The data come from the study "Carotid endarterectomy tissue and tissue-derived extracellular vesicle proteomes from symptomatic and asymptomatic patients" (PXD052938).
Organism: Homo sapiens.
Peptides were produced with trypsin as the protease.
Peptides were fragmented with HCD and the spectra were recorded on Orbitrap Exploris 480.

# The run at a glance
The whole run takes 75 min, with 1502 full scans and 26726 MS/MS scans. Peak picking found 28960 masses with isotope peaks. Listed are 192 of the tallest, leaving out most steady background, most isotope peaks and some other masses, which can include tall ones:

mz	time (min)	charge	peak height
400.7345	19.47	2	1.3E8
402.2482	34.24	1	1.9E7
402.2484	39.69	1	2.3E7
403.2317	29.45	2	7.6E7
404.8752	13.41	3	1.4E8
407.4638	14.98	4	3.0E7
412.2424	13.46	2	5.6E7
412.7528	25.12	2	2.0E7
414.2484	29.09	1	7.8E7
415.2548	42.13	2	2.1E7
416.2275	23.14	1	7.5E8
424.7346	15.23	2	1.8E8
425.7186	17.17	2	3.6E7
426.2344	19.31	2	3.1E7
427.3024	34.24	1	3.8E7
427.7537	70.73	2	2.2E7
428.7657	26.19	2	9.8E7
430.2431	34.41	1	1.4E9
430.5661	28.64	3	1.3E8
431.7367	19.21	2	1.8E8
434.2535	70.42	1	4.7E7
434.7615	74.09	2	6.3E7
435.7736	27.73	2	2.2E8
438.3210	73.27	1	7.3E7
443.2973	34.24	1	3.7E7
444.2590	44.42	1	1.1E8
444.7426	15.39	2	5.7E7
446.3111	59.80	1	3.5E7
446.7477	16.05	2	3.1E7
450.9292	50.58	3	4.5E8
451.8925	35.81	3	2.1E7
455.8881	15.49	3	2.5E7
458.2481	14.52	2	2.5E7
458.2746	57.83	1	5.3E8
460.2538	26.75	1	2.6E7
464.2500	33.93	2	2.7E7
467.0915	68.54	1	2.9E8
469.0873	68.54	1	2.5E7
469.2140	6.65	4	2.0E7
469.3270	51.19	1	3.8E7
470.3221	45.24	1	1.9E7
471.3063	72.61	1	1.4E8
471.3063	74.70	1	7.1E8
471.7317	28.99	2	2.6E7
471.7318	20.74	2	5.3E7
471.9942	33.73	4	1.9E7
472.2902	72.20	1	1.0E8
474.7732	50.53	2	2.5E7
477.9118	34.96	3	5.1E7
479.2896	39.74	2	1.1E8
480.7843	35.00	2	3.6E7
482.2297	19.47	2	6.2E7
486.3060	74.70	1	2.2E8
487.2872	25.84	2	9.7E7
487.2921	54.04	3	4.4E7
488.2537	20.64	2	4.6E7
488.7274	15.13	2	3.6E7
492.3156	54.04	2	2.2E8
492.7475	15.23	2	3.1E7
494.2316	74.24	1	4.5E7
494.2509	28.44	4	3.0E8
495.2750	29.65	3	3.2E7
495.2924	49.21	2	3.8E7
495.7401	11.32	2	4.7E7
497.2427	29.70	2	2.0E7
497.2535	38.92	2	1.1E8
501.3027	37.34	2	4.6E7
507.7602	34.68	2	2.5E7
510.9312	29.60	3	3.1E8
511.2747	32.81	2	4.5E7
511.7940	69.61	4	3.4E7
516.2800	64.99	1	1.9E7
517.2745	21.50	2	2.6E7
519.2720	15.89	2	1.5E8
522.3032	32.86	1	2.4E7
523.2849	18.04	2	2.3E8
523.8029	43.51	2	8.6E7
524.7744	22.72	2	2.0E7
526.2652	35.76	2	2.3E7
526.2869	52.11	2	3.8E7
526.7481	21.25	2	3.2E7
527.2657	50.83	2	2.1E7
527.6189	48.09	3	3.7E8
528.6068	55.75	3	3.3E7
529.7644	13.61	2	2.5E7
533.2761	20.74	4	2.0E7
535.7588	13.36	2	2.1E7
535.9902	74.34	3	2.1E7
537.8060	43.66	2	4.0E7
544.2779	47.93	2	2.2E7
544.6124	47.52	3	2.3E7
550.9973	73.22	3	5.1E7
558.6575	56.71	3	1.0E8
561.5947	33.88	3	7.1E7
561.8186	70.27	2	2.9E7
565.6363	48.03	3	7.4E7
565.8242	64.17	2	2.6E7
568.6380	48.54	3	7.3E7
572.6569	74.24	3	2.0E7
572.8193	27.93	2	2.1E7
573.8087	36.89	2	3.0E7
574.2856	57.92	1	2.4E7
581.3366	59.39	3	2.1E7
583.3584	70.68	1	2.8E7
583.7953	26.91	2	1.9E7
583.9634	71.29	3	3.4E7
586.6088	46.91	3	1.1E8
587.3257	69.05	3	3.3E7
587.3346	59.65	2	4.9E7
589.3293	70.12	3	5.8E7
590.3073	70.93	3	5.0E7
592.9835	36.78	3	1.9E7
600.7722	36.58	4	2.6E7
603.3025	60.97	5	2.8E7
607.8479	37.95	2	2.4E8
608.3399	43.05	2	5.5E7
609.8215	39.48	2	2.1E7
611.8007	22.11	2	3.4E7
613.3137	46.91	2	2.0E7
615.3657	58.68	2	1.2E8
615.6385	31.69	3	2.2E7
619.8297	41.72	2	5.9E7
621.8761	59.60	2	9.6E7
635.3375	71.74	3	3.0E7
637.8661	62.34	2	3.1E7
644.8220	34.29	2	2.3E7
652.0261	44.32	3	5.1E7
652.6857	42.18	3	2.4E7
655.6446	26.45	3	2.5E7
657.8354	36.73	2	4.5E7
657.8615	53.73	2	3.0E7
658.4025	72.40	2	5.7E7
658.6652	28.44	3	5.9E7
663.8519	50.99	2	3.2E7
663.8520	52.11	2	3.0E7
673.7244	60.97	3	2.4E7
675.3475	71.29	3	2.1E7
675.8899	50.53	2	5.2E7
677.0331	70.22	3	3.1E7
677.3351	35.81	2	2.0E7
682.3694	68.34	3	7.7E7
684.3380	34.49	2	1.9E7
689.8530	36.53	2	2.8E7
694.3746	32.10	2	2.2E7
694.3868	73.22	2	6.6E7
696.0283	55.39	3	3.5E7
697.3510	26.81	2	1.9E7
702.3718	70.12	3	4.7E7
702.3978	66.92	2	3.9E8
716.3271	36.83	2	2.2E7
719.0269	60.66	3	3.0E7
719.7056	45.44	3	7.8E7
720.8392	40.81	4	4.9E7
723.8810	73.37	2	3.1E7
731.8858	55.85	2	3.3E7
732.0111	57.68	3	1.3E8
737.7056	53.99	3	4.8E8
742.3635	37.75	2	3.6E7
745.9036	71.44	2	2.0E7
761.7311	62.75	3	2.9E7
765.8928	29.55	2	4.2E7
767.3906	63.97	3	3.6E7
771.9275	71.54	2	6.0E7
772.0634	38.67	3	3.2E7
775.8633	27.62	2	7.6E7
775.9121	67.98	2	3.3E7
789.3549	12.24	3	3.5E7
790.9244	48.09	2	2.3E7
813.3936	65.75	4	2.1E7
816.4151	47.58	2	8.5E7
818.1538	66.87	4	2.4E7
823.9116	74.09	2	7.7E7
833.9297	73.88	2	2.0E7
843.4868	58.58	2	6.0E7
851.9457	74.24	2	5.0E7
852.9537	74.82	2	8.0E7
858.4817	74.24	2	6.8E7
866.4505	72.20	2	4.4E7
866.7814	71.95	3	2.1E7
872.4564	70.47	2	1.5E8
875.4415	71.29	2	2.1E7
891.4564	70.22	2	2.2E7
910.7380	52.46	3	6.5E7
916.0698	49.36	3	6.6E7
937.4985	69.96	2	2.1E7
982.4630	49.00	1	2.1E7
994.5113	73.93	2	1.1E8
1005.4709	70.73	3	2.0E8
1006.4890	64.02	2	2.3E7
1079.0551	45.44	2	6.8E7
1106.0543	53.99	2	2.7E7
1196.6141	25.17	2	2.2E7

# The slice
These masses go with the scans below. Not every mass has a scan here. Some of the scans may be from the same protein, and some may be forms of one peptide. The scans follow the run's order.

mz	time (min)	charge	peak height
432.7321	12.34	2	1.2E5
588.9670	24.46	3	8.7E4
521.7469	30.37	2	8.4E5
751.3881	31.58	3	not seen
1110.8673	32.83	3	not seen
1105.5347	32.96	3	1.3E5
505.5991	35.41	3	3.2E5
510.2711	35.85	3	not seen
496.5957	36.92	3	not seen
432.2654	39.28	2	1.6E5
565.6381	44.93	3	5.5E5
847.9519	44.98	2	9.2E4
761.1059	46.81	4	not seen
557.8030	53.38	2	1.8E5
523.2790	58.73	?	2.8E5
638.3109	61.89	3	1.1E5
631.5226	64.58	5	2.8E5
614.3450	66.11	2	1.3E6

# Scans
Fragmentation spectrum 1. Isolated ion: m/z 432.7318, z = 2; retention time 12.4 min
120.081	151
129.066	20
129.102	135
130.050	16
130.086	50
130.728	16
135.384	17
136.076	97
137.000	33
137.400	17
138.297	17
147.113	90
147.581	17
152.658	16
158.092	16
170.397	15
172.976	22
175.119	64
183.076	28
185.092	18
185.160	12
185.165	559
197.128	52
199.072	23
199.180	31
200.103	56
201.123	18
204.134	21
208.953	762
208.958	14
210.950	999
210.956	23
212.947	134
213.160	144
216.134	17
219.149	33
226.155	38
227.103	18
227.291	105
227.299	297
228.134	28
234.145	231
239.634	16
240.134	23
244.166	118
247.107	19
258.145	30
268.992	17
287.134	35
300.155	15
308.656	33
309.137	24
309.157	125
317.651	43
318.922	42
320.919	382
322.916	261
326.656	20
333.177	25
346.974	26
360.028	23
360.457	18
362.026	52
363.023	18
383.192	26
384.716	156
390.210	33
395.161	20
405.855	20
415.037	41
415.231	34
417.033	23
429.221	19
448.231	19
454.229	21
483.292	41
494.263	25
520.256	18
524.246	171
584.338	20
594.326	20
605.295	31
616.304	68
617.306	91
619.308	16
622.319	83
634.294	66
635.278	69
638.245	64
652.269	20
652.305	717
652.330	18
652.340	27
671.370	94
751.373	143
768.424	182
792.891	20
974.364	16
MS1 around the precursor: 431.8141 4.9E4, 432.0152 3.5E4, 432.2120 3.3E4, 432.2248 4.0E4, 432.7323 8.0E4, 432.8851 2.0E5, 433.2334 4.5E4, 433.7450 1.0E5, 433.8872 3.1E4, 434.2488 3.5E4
Interpreted peaks: 175.12 (y1); 652.31 (y5); 326.66 (y5²⁺); 751.37 (y6); 213.16 (b2); 619.31 (b5); 158.09 (y1-NH3); 634.29 (y5-H2O); 635.28 (y5-NH3); 317.65 (y5-H2O²⁺); 185.17 (a2)
Leading candidate: IVW[Trp->Kynurenin]TDAR
Probability correct: 0.85
From: Low-density lipoprotein receptor-related protein 1B (LRP1B, Q9NZR2)

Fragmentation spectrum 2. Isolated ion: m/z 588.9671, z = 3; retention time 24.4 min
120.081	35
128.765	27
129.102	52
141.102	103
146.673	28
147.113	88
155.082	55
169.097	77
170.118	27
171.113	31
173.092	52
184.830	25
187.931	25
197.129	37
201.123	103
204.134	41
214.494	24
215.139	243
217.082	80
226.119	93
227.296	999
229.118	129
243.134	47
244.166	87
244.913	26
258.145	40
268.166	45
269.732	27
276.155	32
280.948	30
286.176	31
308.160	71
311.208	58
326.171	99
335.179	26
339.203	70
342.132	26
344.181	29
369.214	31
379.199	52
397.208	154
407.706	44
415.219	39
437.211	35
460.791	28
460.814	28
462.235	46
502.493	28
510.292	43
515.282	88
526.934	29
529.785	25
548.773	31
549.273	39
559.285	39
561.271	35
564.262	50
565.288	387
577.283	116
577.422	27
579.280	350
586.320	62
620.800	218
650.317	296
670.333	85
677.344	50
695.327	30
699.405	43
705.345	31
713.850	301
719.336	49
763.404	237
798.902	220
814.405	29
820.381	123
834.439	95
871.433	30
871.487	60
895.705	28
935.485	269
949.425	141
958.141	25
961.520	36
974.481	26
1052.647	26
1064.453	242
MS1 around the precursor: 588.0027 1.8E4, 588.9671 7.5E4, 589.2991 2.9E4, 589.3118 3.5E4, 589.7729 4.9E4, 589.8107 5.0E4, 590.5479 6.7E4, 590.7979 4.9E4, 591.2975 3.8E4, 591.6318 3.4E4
Interpreted peaks: 147.11 (y1); 204.13 (y2); 564.26 (y6); 677.34 (y7); 814.41 (y8); 407.71 (y8²⁺); 871.43 (y9); 548.77 (y11²⁺); 577.28 (y12²⁺); 620.80 (y13²⁺); 670.33 (y14²⁺); 713.85 (y15²⁺); 798.90 (y17²⁺); 565.29 (y18³⁺); 169.10 (b2); 226.12 (b3); 339.20 (b4); 129.10 (y1-H2O); 141.10 (a2); 311.21 (a4); 258.15 (GLS internal); 268.17 (PGL internal); 437.21 (GHLE internal); 549.27 (y11²⁺ M+1)
Leading candidate: APGLSVSGPQGHLESGSGK
Probability correct: 0.99
From: Neuroblast differentiation-associated protein AHNAK (AHNAK, Q09666)

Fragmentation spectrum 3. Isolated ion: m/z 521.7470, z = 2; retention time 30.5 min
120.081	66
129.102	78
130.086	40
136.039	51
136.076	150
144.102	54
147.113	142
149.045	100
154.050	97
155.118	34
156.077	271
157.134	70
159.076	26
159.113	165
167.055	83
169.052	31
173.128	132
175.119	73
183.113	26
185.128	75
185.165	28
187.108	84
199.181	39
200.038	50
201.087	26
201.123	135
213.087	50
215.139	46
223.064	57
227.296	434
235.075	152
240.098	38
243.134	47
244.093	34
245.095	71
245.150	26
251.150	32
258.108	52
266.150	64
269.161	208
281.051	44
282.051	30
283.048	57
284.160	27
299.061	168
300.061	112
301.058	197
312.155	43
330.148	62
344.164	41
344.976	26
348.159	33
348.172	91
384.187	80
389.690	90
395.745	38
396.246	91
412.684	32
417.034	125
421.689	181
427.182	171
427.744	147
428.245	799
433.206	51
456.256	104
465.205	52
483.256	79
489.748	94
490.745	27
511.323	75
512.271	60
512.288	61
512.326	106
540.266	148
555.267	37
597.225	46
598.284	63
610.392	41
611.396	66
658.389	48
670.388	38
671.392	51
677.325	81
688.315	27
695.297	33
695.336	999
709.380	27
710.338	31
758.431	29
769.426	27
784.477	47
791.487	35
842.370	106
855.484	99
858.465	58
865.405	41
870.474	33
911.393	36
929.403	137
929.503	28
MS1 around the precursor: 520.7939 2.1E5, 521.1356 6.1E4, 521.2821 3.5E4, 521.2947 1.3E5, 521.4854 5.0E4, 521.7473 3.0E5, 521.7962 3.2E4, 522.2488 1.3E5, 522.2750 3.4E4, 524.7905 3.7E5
Interpreted peaks: 156.08 (y1); 269.16 (y2); 384.19 (y3); 483.26 (y4); 598.28 (y5); 695.34 (y6); 348.17 (y6²⁺); 842.37 (y7); 421.69 (y7²⁺); 929.40 (y8); 465.21 (y8²⁺); 201.12 (b2); 348.16 (b3); 251.15 (y2-H2O); 677.33 (y6-H2O); 389.69 (y7-CH4SO²⁺); 412.68 (y7-H2O²⁺); 865.41 (y8-CH4SO); 911.39 (y8-H2O); 433.21 (y8-CH4SO²⁺); 183.11 (b2-H2O); 284.16 (b3-CH4SO); 330.15 (b3-H2O); 710.34 (b7-CH4SO); 173.13 (a2); 489.75 (precursor-CH4SO²⁺); 312.16 (PDV internal); 427.18 (PDVD internal); 540.27 (PDVDL internal)
Leading candidate: ISM[Oxidation]PDVDLH
Probability correct: 0.99
From: Neuroblast differentiation-associated protein AHNAK (AHNAK, Q09666)

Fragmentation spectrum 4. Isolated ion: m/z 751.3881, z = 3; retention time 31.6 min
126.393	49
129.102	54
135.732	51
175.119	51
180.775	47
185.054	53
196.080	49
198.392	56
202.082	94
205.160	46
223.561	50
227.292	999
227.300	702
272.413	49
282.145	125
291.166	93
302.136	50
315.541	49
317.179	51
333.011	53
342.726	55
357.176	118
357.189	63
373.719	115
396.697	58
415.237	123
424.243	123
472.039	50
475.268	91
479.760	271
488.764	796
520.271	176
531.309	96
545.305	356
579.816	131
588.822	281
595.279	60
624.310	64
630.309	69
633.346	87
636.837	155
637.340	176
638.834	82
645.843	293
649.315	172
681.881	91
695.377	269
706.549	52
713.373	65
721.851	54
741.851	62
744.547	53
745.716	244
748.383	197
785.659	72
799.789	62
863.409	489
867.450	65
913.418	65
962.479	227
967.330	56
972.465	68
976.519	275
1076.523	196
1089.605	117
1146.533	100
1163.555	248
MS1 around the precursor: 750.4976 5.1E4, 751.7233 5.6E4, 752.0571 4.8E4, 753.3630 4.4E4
Interpreted peaks: 291.17 (y3); 520.27 (y5); 649.32 (y6); 748.38 (y7); 863.41 (y8); 962.48 (y9); 1076.52 (y10); 1163.56 (y11); 633.35 (b5); 317.18 (b5²⁺); 373.72 (b6²⁺); 424.24 (b7²⁺); 976.52 (b8); 488.76 (b8²⁺); 1089.61 (b9); 545.31 (b9²⁺); 588.82 (b10²⁺); 645.84 (b11²⁺); 695.38 (b12²⁺); 129.10 (y1-H2O); 1146.53 (y11-NH3); 630.31 (y12-NH3²⁺); 175.12 (b3-H2O²⁺); 415.24 (b7-H2O²⁺); 479.76 (b8-H2O²⁺); 579.82 (b10-H2O²⁺); 636.84 (b11-H2O²⁺); 745.72 (precursor-NH3³⁺); 202.08 (SN internal); 637.34 (b11-H2O²⁺ M+1)
Leading candidate: IPRHELTEISNVDVETQSGK
Probability correct: 0.99
From: Neuroblast differentiation-associated protein AHNAK (AHNAK, Q09666)

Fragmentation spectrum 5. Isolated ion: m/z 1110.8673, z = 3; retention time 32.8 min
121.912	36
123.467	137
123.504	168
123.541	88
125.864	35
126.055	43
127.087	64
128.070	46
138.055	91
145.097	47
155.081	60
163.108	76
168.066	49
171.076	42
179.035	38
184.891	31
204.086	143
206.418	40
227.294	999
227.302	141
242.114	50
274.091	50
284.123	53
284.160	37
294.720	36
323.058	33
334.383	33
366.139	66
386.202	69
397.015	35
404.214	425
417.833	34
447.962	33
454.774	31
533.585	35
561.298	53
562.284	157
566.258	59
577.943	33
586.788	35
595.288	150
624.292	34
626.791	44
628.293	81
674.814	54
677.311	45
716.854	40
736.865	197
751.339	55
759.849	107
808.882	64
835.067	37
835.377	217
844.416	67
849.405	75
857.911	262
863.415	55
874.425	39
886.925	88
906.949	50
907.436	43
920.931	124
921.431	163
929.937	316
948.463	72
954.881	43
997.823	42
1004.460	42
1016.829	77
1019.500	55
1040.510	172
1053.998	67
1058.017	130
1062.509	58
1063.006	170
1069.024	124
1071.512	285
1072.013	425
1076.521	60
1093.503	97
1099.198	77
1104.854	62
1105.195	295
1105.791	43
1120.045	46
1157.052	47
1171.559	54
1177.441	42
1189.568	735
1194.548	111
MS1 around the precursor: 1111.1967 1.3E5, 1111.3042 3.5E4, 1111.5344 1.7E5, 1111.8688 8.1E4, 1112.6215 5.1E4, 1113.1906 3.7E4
Interpreted peaks: none
Leading candidate: none found

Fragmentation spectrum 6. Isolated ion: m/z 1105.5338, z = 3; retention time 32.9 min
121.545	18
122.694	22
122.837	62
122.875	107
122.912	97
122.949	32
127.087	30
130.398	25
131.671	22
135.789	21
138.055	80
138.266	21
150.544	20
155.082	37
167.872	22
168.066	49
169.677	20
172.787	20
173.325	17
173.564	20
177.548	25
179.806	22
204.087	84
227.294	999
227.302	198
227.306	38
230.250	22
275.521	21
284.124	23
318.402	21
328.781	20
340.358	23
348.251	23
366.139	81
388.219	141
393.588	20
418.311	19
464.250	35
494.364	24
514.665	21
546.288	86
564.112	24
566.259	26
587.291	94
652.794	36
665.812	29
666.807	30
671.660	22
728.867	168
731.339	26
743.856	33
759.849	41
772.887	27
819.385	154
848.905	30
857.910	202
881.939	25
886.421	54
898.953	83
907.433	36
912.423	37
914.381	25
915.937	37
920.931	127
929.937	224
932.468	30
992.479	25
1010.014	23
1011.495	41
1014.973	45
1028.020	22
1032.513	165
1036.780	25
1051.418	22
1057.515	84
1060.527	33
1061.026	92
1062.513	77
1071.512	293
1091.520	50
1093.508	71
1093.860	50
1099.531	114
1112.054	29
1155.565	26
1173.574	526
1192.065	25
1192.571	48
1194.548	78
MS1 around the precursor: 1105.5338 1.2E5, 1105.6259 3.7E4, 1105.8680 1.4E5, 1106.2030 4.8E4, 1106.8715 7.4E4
Interpreted peaks: 388.22 (y4); 546.29 (y6); 819.39 (y9); 932.47 (y10); 1060.53 (y12); 1173.57 (y13); 587.29 (y13²⁺); 728.87 (y16²⁺); 898.95 (y20²⁺); 1032.51 (y23²⁺); 1061.03 (y24²⁺); 155.08 (b2); 284.12 (b3); 566.26 (b6); 907.43 (b9); 1093.51 (b11); 1194.55 (b12); 731.34 (b15²⁺); 759.85 (b16²⁺); 857.91 (b18²⁺); 886.42 (b19²⁺); 929.94 (b20²⁺); 1014.97 (b22²⁺); 1071.51 (b23²⁺); 1192.07 (b26²⁺); 1155.57 (y13-H2O); 665.81 (b14-H2O²⁺); 848.91 (b18-H2O²⁺); 920.93 (b20-H2O²⁺); 1062.51 (b23-H2O²⁺); 127.09 (a2); 1099.53 (precursor-H2O³⁺); 464.25 (PP[Oxidation]GPV internal); 1192.57 (b26²⁺ M+1)
Leading candidate: GPEGPQGQRGETGPP[Oxidation]GPVGSP[Oxidation]GLP[Oxidation]GAIGTDGTP[Oxidation]GAK
Probability correct: 0.70
Not ruled out: GPEGPQGQRGETGP[Oxidation]PGPVGSP[Oxidation]GLP[Oxidation]GAIGTDGTP[Oxidation]GAK (0.05)
From: Collagen alpha-2(V) chain (COL5A2, P05997), if the peptide is right

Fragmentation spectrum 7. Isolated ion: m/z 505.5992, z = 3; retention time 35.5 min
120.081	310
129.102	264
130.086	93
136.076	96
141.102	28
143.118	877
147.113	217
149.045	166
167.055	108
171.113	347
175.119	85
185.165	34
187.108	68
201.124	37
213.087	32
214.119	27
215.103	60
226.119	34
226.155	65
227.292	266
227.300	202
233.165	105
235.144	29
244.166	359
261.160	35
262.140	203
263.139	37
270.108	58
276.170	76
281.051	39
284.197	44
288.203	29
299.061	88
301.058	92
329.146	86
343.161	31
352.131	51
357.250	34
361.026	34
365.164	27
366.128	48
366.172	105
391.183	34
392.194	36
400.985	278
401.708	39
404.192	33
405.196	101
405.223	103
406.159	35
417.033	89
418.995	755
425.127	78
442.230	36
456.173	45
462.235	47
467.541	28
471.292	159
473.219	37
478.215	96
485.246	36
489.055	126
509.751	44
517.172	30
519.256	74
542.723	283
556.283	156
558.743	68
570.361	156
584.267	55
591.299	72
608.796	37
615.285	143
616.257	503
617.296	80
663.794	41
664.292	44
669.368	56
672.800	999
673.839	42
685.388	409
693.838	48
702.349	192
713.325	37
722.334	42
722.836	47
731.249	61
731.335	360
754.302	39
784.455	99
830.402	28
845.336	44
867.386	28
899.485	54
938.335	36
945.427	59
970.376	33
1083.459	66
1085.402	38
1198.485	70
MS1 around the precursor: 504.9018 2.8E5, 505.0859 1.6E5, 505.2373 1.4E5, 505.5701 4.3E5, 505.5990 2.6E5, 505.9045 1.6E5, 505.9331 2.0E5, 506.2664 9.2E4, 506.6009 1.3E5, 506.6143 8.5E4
Interpreted peaks: 147.11 (y1); 244.17 (y2); 357.25 (y3); 471.29 (y4); 570.36 (y5); 685.39 (y6); 784.46 (y7); 899.49 (y8); 276.17 (b2); 462.24 (b4); 519.26 (b5); 731.34 (b7); 366.17 (b7²⁺); 830.40 (b8); 945.43 (b9); 473.22 (b9²⁺); 129.10 (y1-H2O); 130.09 (y1-NH3); 226.16 (y2-H2O); 713.33 (b7-H2O); 270.11 (GPD internal); 329.15 (DVN internal); 442.23 (DVNL internal); 120.08 (imm F)
Leading candidate: FKGEGPDVDVNLPK
Probability correct: 0.99
From: Neuroblast differentiation-associated protein AHNAK (AHNAK, Q09666)

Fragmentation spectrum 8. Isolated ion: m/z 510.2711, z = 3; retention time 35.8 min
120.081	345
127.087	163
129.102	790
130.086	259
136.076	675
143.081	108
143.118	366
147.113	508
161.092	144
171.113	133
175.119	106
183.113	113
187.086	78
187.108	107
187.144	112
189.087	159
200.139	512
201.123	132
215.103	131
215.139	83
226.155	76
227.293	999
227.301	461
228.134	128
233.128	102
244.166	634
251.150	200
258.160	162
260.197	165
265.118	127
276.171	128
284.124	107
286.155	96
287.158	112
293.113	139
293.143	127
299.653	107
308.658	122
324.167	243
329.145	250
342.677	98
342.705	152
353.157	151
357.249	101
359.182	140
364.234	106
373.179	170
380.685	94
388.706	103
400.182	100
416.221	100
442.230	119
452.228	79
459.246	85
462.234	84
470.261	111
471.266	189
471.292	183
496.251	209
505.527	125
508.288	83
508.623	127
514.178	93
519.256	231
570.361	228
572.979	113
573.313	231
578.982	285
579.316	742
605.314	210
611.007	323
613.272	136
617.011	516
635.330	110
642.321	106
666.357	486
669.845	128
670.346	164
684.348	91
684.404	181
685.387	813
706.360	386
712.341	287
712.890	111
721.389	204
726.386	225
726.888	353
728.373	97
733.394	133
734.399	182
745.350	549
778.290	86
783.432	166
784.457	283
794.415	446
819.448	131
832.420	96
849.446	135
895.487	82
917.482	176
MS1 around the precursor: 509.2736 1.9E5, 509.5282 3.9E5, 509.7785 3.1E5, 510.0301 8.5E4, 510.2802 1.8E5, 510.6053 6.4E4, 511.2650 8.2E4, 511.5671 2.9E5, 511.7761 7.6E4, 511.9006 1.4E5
Interpreted peaks: 147.11 (y1); 244.17 (y2); 357.25 (y3); 471.29 (y4); 570.36 (y5); 685.39 (y6); 784.46 (y7); 276.17 (b2); 462.23 (b4); 519.26 (b5); 308.66 (b6²⁺); 745.35 (b7); 373.18 (b7²⁺); 129.10 (y1-H2O); 130.09 (y1-NH3); 226.16 (y2-H2O); 895.49 (y8-H2O); 258.16 (b2-H2O); 299.65 (b6-H2O²⁺); 284.12 (EGP internal); 329.15 (DVN internal); 442.23 (DVNL internal); 120.08 (imm F)
Leading candidate: FKGEGPEVDVNLPK
Probability correct: 0.99
From: Neuroblast differentiation-associated protein AHNAK (AHNAK, Q09666)

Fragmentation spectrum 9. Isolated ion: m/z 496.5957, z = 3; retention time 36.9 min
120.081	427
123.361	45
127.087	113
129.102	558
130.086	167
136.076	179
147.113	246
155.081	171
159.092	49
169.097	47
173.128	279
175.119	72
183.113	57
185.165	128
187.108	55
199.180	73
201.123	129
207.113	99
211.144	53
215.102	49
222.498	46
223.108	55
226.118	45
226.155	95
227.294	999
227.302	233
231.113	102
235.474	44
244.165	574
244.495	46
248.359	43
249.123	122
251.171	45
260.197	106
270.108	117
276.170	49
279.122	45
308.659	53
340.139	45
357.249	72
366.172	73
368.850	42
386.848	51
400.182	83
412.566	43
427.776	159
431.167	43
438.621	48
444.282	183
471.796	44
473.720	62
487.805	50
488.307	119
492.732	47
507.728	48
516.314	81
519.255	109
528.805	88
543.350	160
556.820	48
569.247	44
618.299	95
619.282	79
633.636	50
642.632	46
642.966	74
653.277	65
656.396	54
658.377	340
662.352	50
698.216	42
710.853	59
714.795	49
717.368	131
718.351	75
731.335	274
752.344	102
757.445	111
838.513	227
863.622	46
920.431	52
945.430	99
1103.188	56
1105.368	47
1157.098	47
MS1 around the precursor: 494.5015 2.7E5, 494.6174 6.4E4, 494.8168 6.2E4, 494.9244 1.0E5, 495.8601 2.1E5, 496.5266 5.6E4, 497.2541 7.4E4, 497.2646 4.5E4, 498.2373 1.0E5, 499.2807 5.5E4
Interpreted peaks: 147.11 (y1); 244.17 (y2); 357.25 (y3); 444.28 (y4); 543.35 (y5); 658.38 (y6); 757.45 (y7); 276.17 (b2); 519.26 (b5); 308.66 (b6²⁺); 731.34 (b7); 366.17 (b7²⁺); 945.43 (b9); 129.10 (y1-H2O); 130.09 (y1-NH3); 226.16 (y2-H2O); 223.11 (b4-NH3²⁺); 270.11 (GPD internal); 120.08 (imm F)
Leading candidate: FKGEGPDVDVSLPK
Probability correct: 0.99
From: Neuroblast differentiation-associated protein AHNAK (AHNAK, Q09666)

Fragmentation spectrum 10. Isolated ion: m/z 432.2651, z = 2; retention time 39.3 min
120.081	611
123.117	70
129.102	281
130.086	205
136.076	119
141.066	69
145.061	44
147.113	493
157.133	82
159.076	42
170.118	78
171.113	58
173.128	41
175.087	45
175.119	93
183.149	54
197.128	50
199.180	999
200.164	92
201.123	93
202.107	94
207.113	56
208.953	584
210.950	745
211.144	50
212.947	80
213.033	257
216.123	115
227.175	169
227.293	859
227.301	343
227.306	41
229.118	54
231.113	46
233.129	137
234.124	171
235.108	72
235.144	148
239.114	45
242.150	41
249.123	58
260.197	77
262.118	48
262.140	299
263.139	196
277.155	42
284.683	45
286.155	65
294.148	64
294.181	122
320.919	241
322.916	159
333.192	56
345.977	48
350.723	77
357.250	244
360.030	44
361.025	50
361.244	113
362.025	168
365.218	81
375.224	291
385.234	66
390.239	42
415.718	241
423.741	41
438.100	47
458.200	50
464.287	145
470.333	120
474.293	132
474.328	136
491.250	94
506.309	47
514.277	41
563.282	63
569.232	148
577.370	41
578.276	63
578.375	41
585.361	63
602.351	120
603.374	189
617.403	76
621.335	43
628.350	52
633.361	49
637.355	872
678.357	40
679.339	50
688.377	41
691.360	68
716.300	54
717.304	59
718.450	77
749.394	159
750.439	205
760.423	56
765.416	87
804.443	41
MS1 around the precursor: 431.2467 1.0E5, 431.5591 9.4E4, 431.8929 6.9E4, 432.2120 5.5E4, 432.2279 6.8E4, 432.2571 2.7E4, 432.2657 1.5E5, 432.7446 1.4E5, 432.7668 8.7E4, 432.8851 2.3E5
Interpreted peaks: 147.11 (y1); 262.14 (y2); 375.22 (y3); 474.29 (y4); 637.36 (y5); 750.44 (y6); 227.18 (b2); 390.24 (b3); 129.10 (y1-H2O); 130.09 (y1-NH3); 199.18 (a2); 491.25 (YVLD internal); 136.08 (imm Y)
Leading candidate: LIYVLDK
Probability correct: 0.99
From: Complement component C9 (C9, P02748)

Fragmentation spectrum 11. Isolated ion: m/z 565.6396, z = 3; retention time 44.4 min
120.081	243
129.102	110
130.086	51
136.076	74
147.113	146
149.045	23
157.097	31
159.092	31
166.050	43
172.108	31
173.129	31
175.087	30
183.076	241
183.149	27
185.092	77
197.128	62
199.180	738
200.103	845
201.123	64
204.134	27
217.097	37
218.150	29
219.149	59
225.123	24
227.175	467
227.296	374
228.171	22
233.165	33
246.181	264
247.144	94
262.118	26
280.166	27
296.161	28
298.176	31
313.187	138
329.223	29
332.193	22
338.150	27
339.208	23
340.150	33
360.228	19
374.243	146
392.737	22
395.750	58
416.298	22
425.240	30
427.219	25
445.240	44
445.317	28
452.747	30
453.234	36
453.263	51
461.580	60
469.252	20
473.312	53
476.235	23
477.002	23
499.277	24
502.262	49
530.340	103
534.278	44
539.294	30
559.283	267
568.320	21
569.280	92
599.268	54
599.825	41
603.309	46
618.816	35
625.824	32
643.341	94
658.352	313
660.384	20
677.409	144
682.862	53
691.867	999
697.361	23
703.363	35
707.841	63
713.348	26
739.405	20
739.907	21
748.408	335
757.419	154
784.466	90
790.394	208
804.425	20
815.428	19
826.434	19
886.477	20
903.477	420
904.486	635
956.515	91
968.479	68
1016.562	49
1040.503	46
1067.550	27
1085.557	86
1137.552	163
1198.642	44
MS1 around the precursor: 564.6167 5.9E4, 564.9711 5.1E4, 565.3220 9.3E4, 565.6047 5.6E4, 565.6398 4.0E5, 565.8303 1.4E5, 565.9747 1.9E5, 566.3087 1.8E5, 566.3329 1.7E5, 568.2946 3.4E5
Interpreted peaks: 147.11 (y1); 246.18 (y2); 784.47 (y7); 392.74 (y7²⁺); 956.52 (y9); 1085.56 (y10); 1198.64 (y11); 599.83 (y11²⁺); 643.34 (y12²⁺); 691.87 (y13²⁺); 461.58 (y13³⁺); 748.41 (y14²⁺); 499.28 (y14³⁺); 200.10 (b2); 313.19 (b3); 739.41 (b7); 129.10 (y1-H2O); 130.09 (y1-NH3); 228.17 (y2-H2O); 1067.55 (y10-H2O); 534.28 (y10-H2O²⁺); 682.86 (y13-H2O²⁺); 183.08 (b2-NH3); 296.16 (b3-NH3); 172.11 (a2); 280.17 (LPS-H2O internal); 298.18 (LPS internal); 427.22 (PSLE internal); 599.27 (PSLEGD internal)
Leading candidate: AQLPSLEGDLRGPDVK
Probability correct: 0.99
From: Neuroblast differentiation-associated protein AHNAK (AHNAK, Q09666)

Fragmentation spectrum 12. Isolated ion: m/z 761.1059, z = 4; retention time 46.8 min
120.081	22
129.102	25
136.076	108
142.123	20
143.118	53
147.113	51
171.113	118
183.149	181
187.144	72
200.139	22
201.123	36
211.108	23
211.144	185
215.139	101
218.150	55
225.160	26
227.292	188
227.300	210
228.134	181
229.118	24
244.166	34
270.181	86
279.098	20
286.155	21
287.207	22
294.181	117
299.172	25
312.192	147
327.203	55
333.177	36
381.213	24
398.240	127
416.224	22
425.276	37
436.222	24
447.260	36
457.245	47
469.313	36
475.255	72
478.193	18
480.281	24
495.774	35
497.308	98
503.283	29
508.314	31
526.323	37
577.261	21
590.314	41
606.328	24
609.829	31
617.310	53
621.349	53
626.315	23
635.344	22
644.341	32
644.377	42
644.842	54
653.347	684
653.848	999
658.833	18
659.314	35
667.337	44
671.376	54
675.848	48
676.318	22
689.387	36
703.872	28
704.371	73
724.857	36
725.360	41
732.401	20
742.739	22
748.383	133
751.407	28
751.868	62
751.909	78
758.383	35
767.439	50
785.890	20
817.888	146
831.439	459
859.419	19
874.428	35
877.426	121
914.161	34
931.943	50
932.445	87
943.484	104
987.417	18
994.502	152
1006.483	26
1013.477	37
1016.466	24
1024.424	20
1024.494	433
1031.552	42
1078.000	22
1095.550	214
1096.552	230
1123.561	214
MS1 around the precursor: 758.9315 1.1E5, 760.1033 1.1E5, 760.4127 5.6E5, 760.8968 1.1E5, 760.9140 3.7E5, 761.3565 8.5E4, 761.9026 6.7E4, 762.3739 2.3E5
Interpreted peaks: 147.11 (y1); 244.17 (y2); 495.77 (y8²⁺); 609.83 (y10²⁺); 667.34 (y11²⁺); 724.86 (y12²⁺); 817.89 (y14²⁺); 874.43 (y15²⁺); 931.94 (y16²⁺); 1013.48 (y17²⁺); 1078.00 (y18²⁺); 286.16 (b2); 659.31 (b6); 758.38 (b7); 1016.47 (b9); 129.10 (y1-H2O); 635.34 (y11-CH4SO²⁺); 658.83 (y11-NH3²⁺); 751.87 (y13-NH3²⁺); 785.89 (y14-CH4SO²⁺); 136.08 (imm Y); 725.36 (y12²⁺ M+1); 932.45 (y16²⁺ M+1)
Leading candidate: VWTSGQVEEYDLDADDIN[Deamidated]SRVEM[Oxidation]KPK
Probability correct: 0.85
From: Aquaporin-1 (AQP1, P29972)

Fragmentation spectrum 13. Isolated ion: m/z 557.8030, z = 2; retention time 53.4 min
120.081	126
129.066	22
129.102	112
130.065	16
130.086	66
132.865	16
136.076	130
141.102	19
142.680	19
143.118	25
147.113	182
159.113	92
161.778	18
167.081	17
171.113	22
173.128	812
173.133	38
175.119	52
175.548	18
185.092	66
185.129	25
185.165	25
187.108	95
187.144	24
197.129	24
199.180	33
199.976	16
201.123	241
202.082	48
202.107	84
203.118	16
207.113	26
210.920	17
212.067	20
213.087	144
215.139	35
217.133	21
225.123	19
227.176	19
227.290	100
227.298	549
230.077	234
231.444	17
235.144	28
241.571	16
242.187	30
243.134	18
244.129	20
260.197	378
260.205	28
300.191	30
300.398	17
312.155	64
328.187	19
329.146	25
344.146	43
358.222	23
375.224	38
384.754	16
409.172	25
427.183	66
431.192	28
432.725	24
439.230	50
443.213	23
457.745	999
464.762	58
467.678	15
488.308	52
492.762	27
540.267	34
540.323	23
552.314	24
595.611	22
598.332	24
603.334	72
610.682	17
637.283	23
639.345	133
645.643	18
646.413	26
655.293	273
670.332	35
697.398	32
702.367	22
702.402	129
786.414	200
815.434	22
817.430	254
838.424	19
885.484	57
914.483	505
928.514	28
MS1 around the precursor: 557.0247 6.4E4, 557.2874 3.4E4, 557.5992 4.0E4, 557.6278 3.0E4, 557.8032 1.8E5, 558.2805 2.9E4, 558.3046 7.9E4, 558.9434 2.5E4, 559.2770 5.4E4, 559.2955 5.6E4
Interpreted peaks: 147.11 (y1); 260.20 (y2); 375.22 (y3); 488.31 (y4); 603.33 (y5); 702.40 (y6); 817.43 (y7); 914.48 (y8); 457.75 (y8²⁺); 201.12 (b2); 129.10 (y1-H2O); 130.09 (y1-NH3); 242.19 (y2-H2O); 173.13 (a2); 185.09 (PD-CO internal); 213.09 (PD internal); 312.16 (PDV internal); 328.19 (VDL internal); 344.15 (DLD internal); 427.18 (PDVD internal); 443.21 (DVDL internal); 540.27 (PDVDL internal); 655.29 (PDVDLD internal)
Leading candidate: SIPDVDLDLK
Probability correct: 0.50
Not ruled out: SLPDVDLDLK (0.50)
From: Neuroblast differentiation-associated protein AHNAK (AHNAK, Q09666)

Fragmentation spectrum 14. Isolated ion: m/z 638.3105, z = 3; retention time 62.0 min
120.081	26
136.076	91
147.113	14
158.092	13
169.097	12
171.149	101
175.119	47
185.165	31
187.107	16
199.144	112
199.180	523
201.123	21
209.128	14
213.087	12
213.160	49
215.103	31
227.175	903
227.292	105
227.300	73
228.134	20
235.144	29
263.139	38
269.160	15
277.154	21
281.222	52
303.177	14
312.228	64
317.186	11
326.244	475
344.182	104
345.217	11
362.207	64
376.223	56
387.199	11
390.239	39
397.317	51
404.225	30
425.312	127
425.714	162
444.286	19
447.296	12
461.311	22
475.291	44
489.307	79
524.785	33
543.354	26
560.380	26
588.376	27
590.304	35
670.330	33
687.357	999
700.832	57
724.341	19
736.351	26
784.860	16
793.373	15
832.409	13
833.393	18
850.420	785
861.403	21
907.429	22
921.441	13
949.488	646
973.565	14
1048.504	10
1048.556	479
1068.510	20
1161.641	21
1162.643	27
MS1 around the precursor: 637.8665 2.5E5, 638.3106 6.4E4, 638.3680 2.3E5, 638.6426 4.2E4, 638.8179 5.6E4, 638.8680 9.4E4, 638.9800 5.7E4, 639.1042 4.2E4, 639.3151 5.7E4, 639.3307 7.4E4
Interpreted peaks: 269.16 (y2); 724.34 (y6); 861.40 (y7); 700.83 (y12²⁺); 736.35 (y13²⁺); 793.37 (y14²⁺); 907.43 (y16²⁺); 215.10 (b2); 784.86 (y14-NH3²⁺); 187.11 (a2)
Leading candidate: VDINAPDVEVHGPDWHL
Probability correct: 0.90
From: Neuroblast differentiation-associated protein AHNAK (AHNAK, Q09666)

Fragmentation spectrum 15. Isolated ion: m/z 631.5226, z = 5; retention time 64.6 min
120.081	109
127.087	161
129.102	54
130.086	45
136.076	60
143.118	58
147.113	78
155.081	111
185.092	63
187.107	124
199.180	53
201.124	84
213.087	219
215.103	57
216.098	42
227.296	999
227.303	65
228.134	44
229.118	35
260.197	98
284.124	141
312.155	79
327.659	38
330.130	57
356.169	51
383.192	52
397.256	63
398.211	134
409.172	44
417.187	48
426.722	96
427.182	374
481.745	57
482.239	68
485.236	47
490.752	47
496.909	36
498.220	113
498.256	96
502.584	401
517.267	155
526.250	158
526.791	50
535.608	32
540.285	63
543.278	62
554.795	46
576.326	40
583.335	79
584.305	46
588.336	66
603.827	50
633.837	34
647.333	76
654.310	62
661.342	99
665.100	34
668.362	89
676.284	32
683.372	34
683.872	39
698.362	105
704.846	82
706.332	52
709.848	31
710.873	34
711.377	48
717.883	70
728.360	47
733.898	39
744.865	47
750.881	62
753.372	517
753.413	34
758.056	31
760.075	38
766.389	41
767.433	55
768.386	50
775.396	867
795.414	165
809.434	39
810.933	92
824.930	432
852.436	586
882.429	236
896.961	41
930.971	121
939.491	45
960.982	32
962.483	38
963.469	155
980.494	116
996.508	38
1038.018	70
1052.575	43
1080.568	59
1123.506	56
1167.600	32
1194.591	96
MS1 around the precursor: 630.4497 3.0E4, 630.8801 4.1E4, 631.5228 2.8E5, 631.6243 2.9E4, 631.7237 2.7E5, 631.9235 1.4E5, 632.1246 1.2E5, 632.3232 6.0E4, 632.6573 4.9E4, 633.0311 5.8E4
Interpreted peaks: 147.11 (y1); 260.20 (y2); 397.26 (y3); 583.34 (y4); 698.36 (y5); 795.41 (y6); 398.21 (y6²⁺); 852.44 (y7); 426.72 (y7²⁺); 980.49 (y8); 490.75 (y8²⁺); 540.29 (y9²⁺); 1194.59 (y10); 647.33 (y11²⁺); 704.85 (y12²⁺); 753.37 (y13²⁺); 502.58 (y13³⁺); 535.61 (y14³⁺); 758.06 (y20³⁺); 155.08 (b2); 284.12 (b3); 383.19 (b4); 498.22 (b5); 882.43 (b8); 603.83 (b11²⁺); 661.34 (b12²⁺); 717.88 (b13²⁺); 775.40 (b14²⁺); 517.27 (b14³⁺); 824.93 (b15²⁺); 930.97 (b17²⁺); 1038.02 (b19²⁺); 129.10 (y1-H2O); 130.09 (y1-NH3); 962.48 (y8-H2O); 963.47 (y8-NH3); 481.75 (y8-H2O²⁺); 482.24 (y8-NH3²⁺); 744.87 (y13-NH3²⁺); 766.39 (b14-H2O²⁺); 127.09 (a2); 185.09 (DP-CO internal); 187.11 (VD-CO internal); 201.12 (EV-CO internal); 213.09 (DP internal); 215.10 (VD internal); 228.13 (VQ internal); 229.12 (EV internal); 312.16 (DVP internal); 330.13 (DVD internal); 427.18 (DVPD internal); 526.25 (PDVDV internal); 654.31 (PDVDVQ internal); 668.36 (PKVDID internal)
Leading candidate: GPEVDIRDPKVDIDVPDVDVQGPDWHLK
Probability correct: 0.99
From: Neuroblast differentiation-associated protein AHNAK (AHNAK, Q09666)

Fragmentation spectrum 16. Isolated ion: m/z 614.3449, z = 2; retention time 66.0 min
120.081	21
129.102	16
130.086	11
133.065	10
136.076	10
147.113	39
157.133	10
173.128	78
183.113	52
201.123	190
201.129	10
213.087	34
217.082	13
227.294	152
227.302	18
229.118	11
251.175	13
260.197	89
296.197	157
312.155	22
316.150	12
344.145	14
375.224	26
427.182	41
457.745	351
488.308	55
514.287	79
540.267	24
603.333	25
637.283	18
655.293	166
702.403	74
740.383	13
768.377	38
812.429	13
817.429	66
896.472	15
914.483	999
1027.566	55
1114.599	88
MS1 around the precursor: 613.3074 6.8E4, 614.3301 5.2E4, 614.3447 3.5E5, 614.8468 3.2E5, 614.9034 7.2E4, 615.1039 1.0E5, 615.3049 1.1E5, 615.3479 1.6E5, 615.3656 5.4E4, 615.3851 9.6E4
Interpreted peaks: 147.11 (y1); 260.20 (y2); 375.22 (y3); 488.31 (y4); 603.33 (y5); 702.40 (y6); 817.43 (y7); 914.48 (y8); 457.75 (y8²⁺); 1027.57 (y9); 514.29 (y9²⁺); 1114.60 (y10); 201.12 (b2); 740.38 (b7); 129.10 (y1-H2O); 130.09 (y1-NH3); 896.47 (y8-H2O); 183.11 (b2-H2O); 296.20 (b3-H2O); 173.13 (a2); 213.09 (PD internal); 229.12 (DL internal); 312.16 (PDV internal); 344.15 (DLD internal); 427.18 (PDVD internal); 540.27 (PDVDL internal); 655.29 (PDVDLD internal)
Leading candidate: ISIPDVDLDLK
Probability correct: 0.99
From: Neuroblast differentiation-associated protein AHNAK (AHNAK, Q09666)

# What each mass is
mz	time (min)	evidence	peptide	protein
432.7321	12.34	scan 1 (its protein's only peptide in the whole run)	IVW[Trp->Kynurenin]TDAR	LRP1B (rests on one peptide)
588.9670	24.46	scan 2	APGLSVSGPQGHLESGSGK	AHNAK
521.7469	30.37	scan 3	ISM[Oxidation]PDVDLH	AHNAK
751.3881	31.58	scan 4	IPRHELTEISNVDVETQSGK	AHNAK
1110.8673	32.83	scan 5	unlabelled	-
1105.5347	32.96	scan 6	GPEGPQGQRGETGPP[Oxidation]GPVGSP[Oxidation]GLP[Oxidation]GAIGTDGTP[Oxidation]GAK (uncertain)	COL5A2, if the peptide is right
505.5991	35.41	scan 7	FKGEGPDVDVNLPK	AHNAK
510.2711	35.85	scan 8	FKGEGPEVDVNLPK	AHNAK
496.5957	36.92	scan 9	FKGEGPDVDVSLPK	AHNAK
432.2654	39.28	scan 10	LIYVLDK	C9
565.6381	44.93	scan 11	AQLPSLEGDLRGPDVK	AHNAK
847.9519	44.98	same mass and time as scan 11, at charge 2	AQLPSLEGDLRGPDVK	AHNAK
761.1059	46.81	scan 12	VWTSGQVEEYDLDADDIN[Deamidated]SRVEM[Oxidation]KPK	AQP1
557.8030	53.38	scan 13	SIPDVDLDLK (I or L uncertain)	AHNAK
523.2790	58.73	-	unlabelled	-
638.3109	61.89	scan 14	VDINAPDVEVHGPDWHL	AHNAK
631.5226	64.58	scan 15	GPEVDIRDPKVDIDVPDVDVQGPDWHLK	AHNAK
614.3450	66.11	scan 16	ISIPDVDLDLK	AHNAK

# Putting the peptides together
- Scans 2, 3, 4, 7, 8, 9, 11, 13, 14, 15 and 16: 11 peptides of Neuroblast differentiation-associated protein AHNAK (AHNAK, Q09666). These scans cover residues 184-203, 697-705, 1068-1077, 1492-1508, 2256-2269, 2779-2792, 4624-4651, 4793-4806, 4849-4859, 5257-5272 and 5637-5655 of its 5890 residues.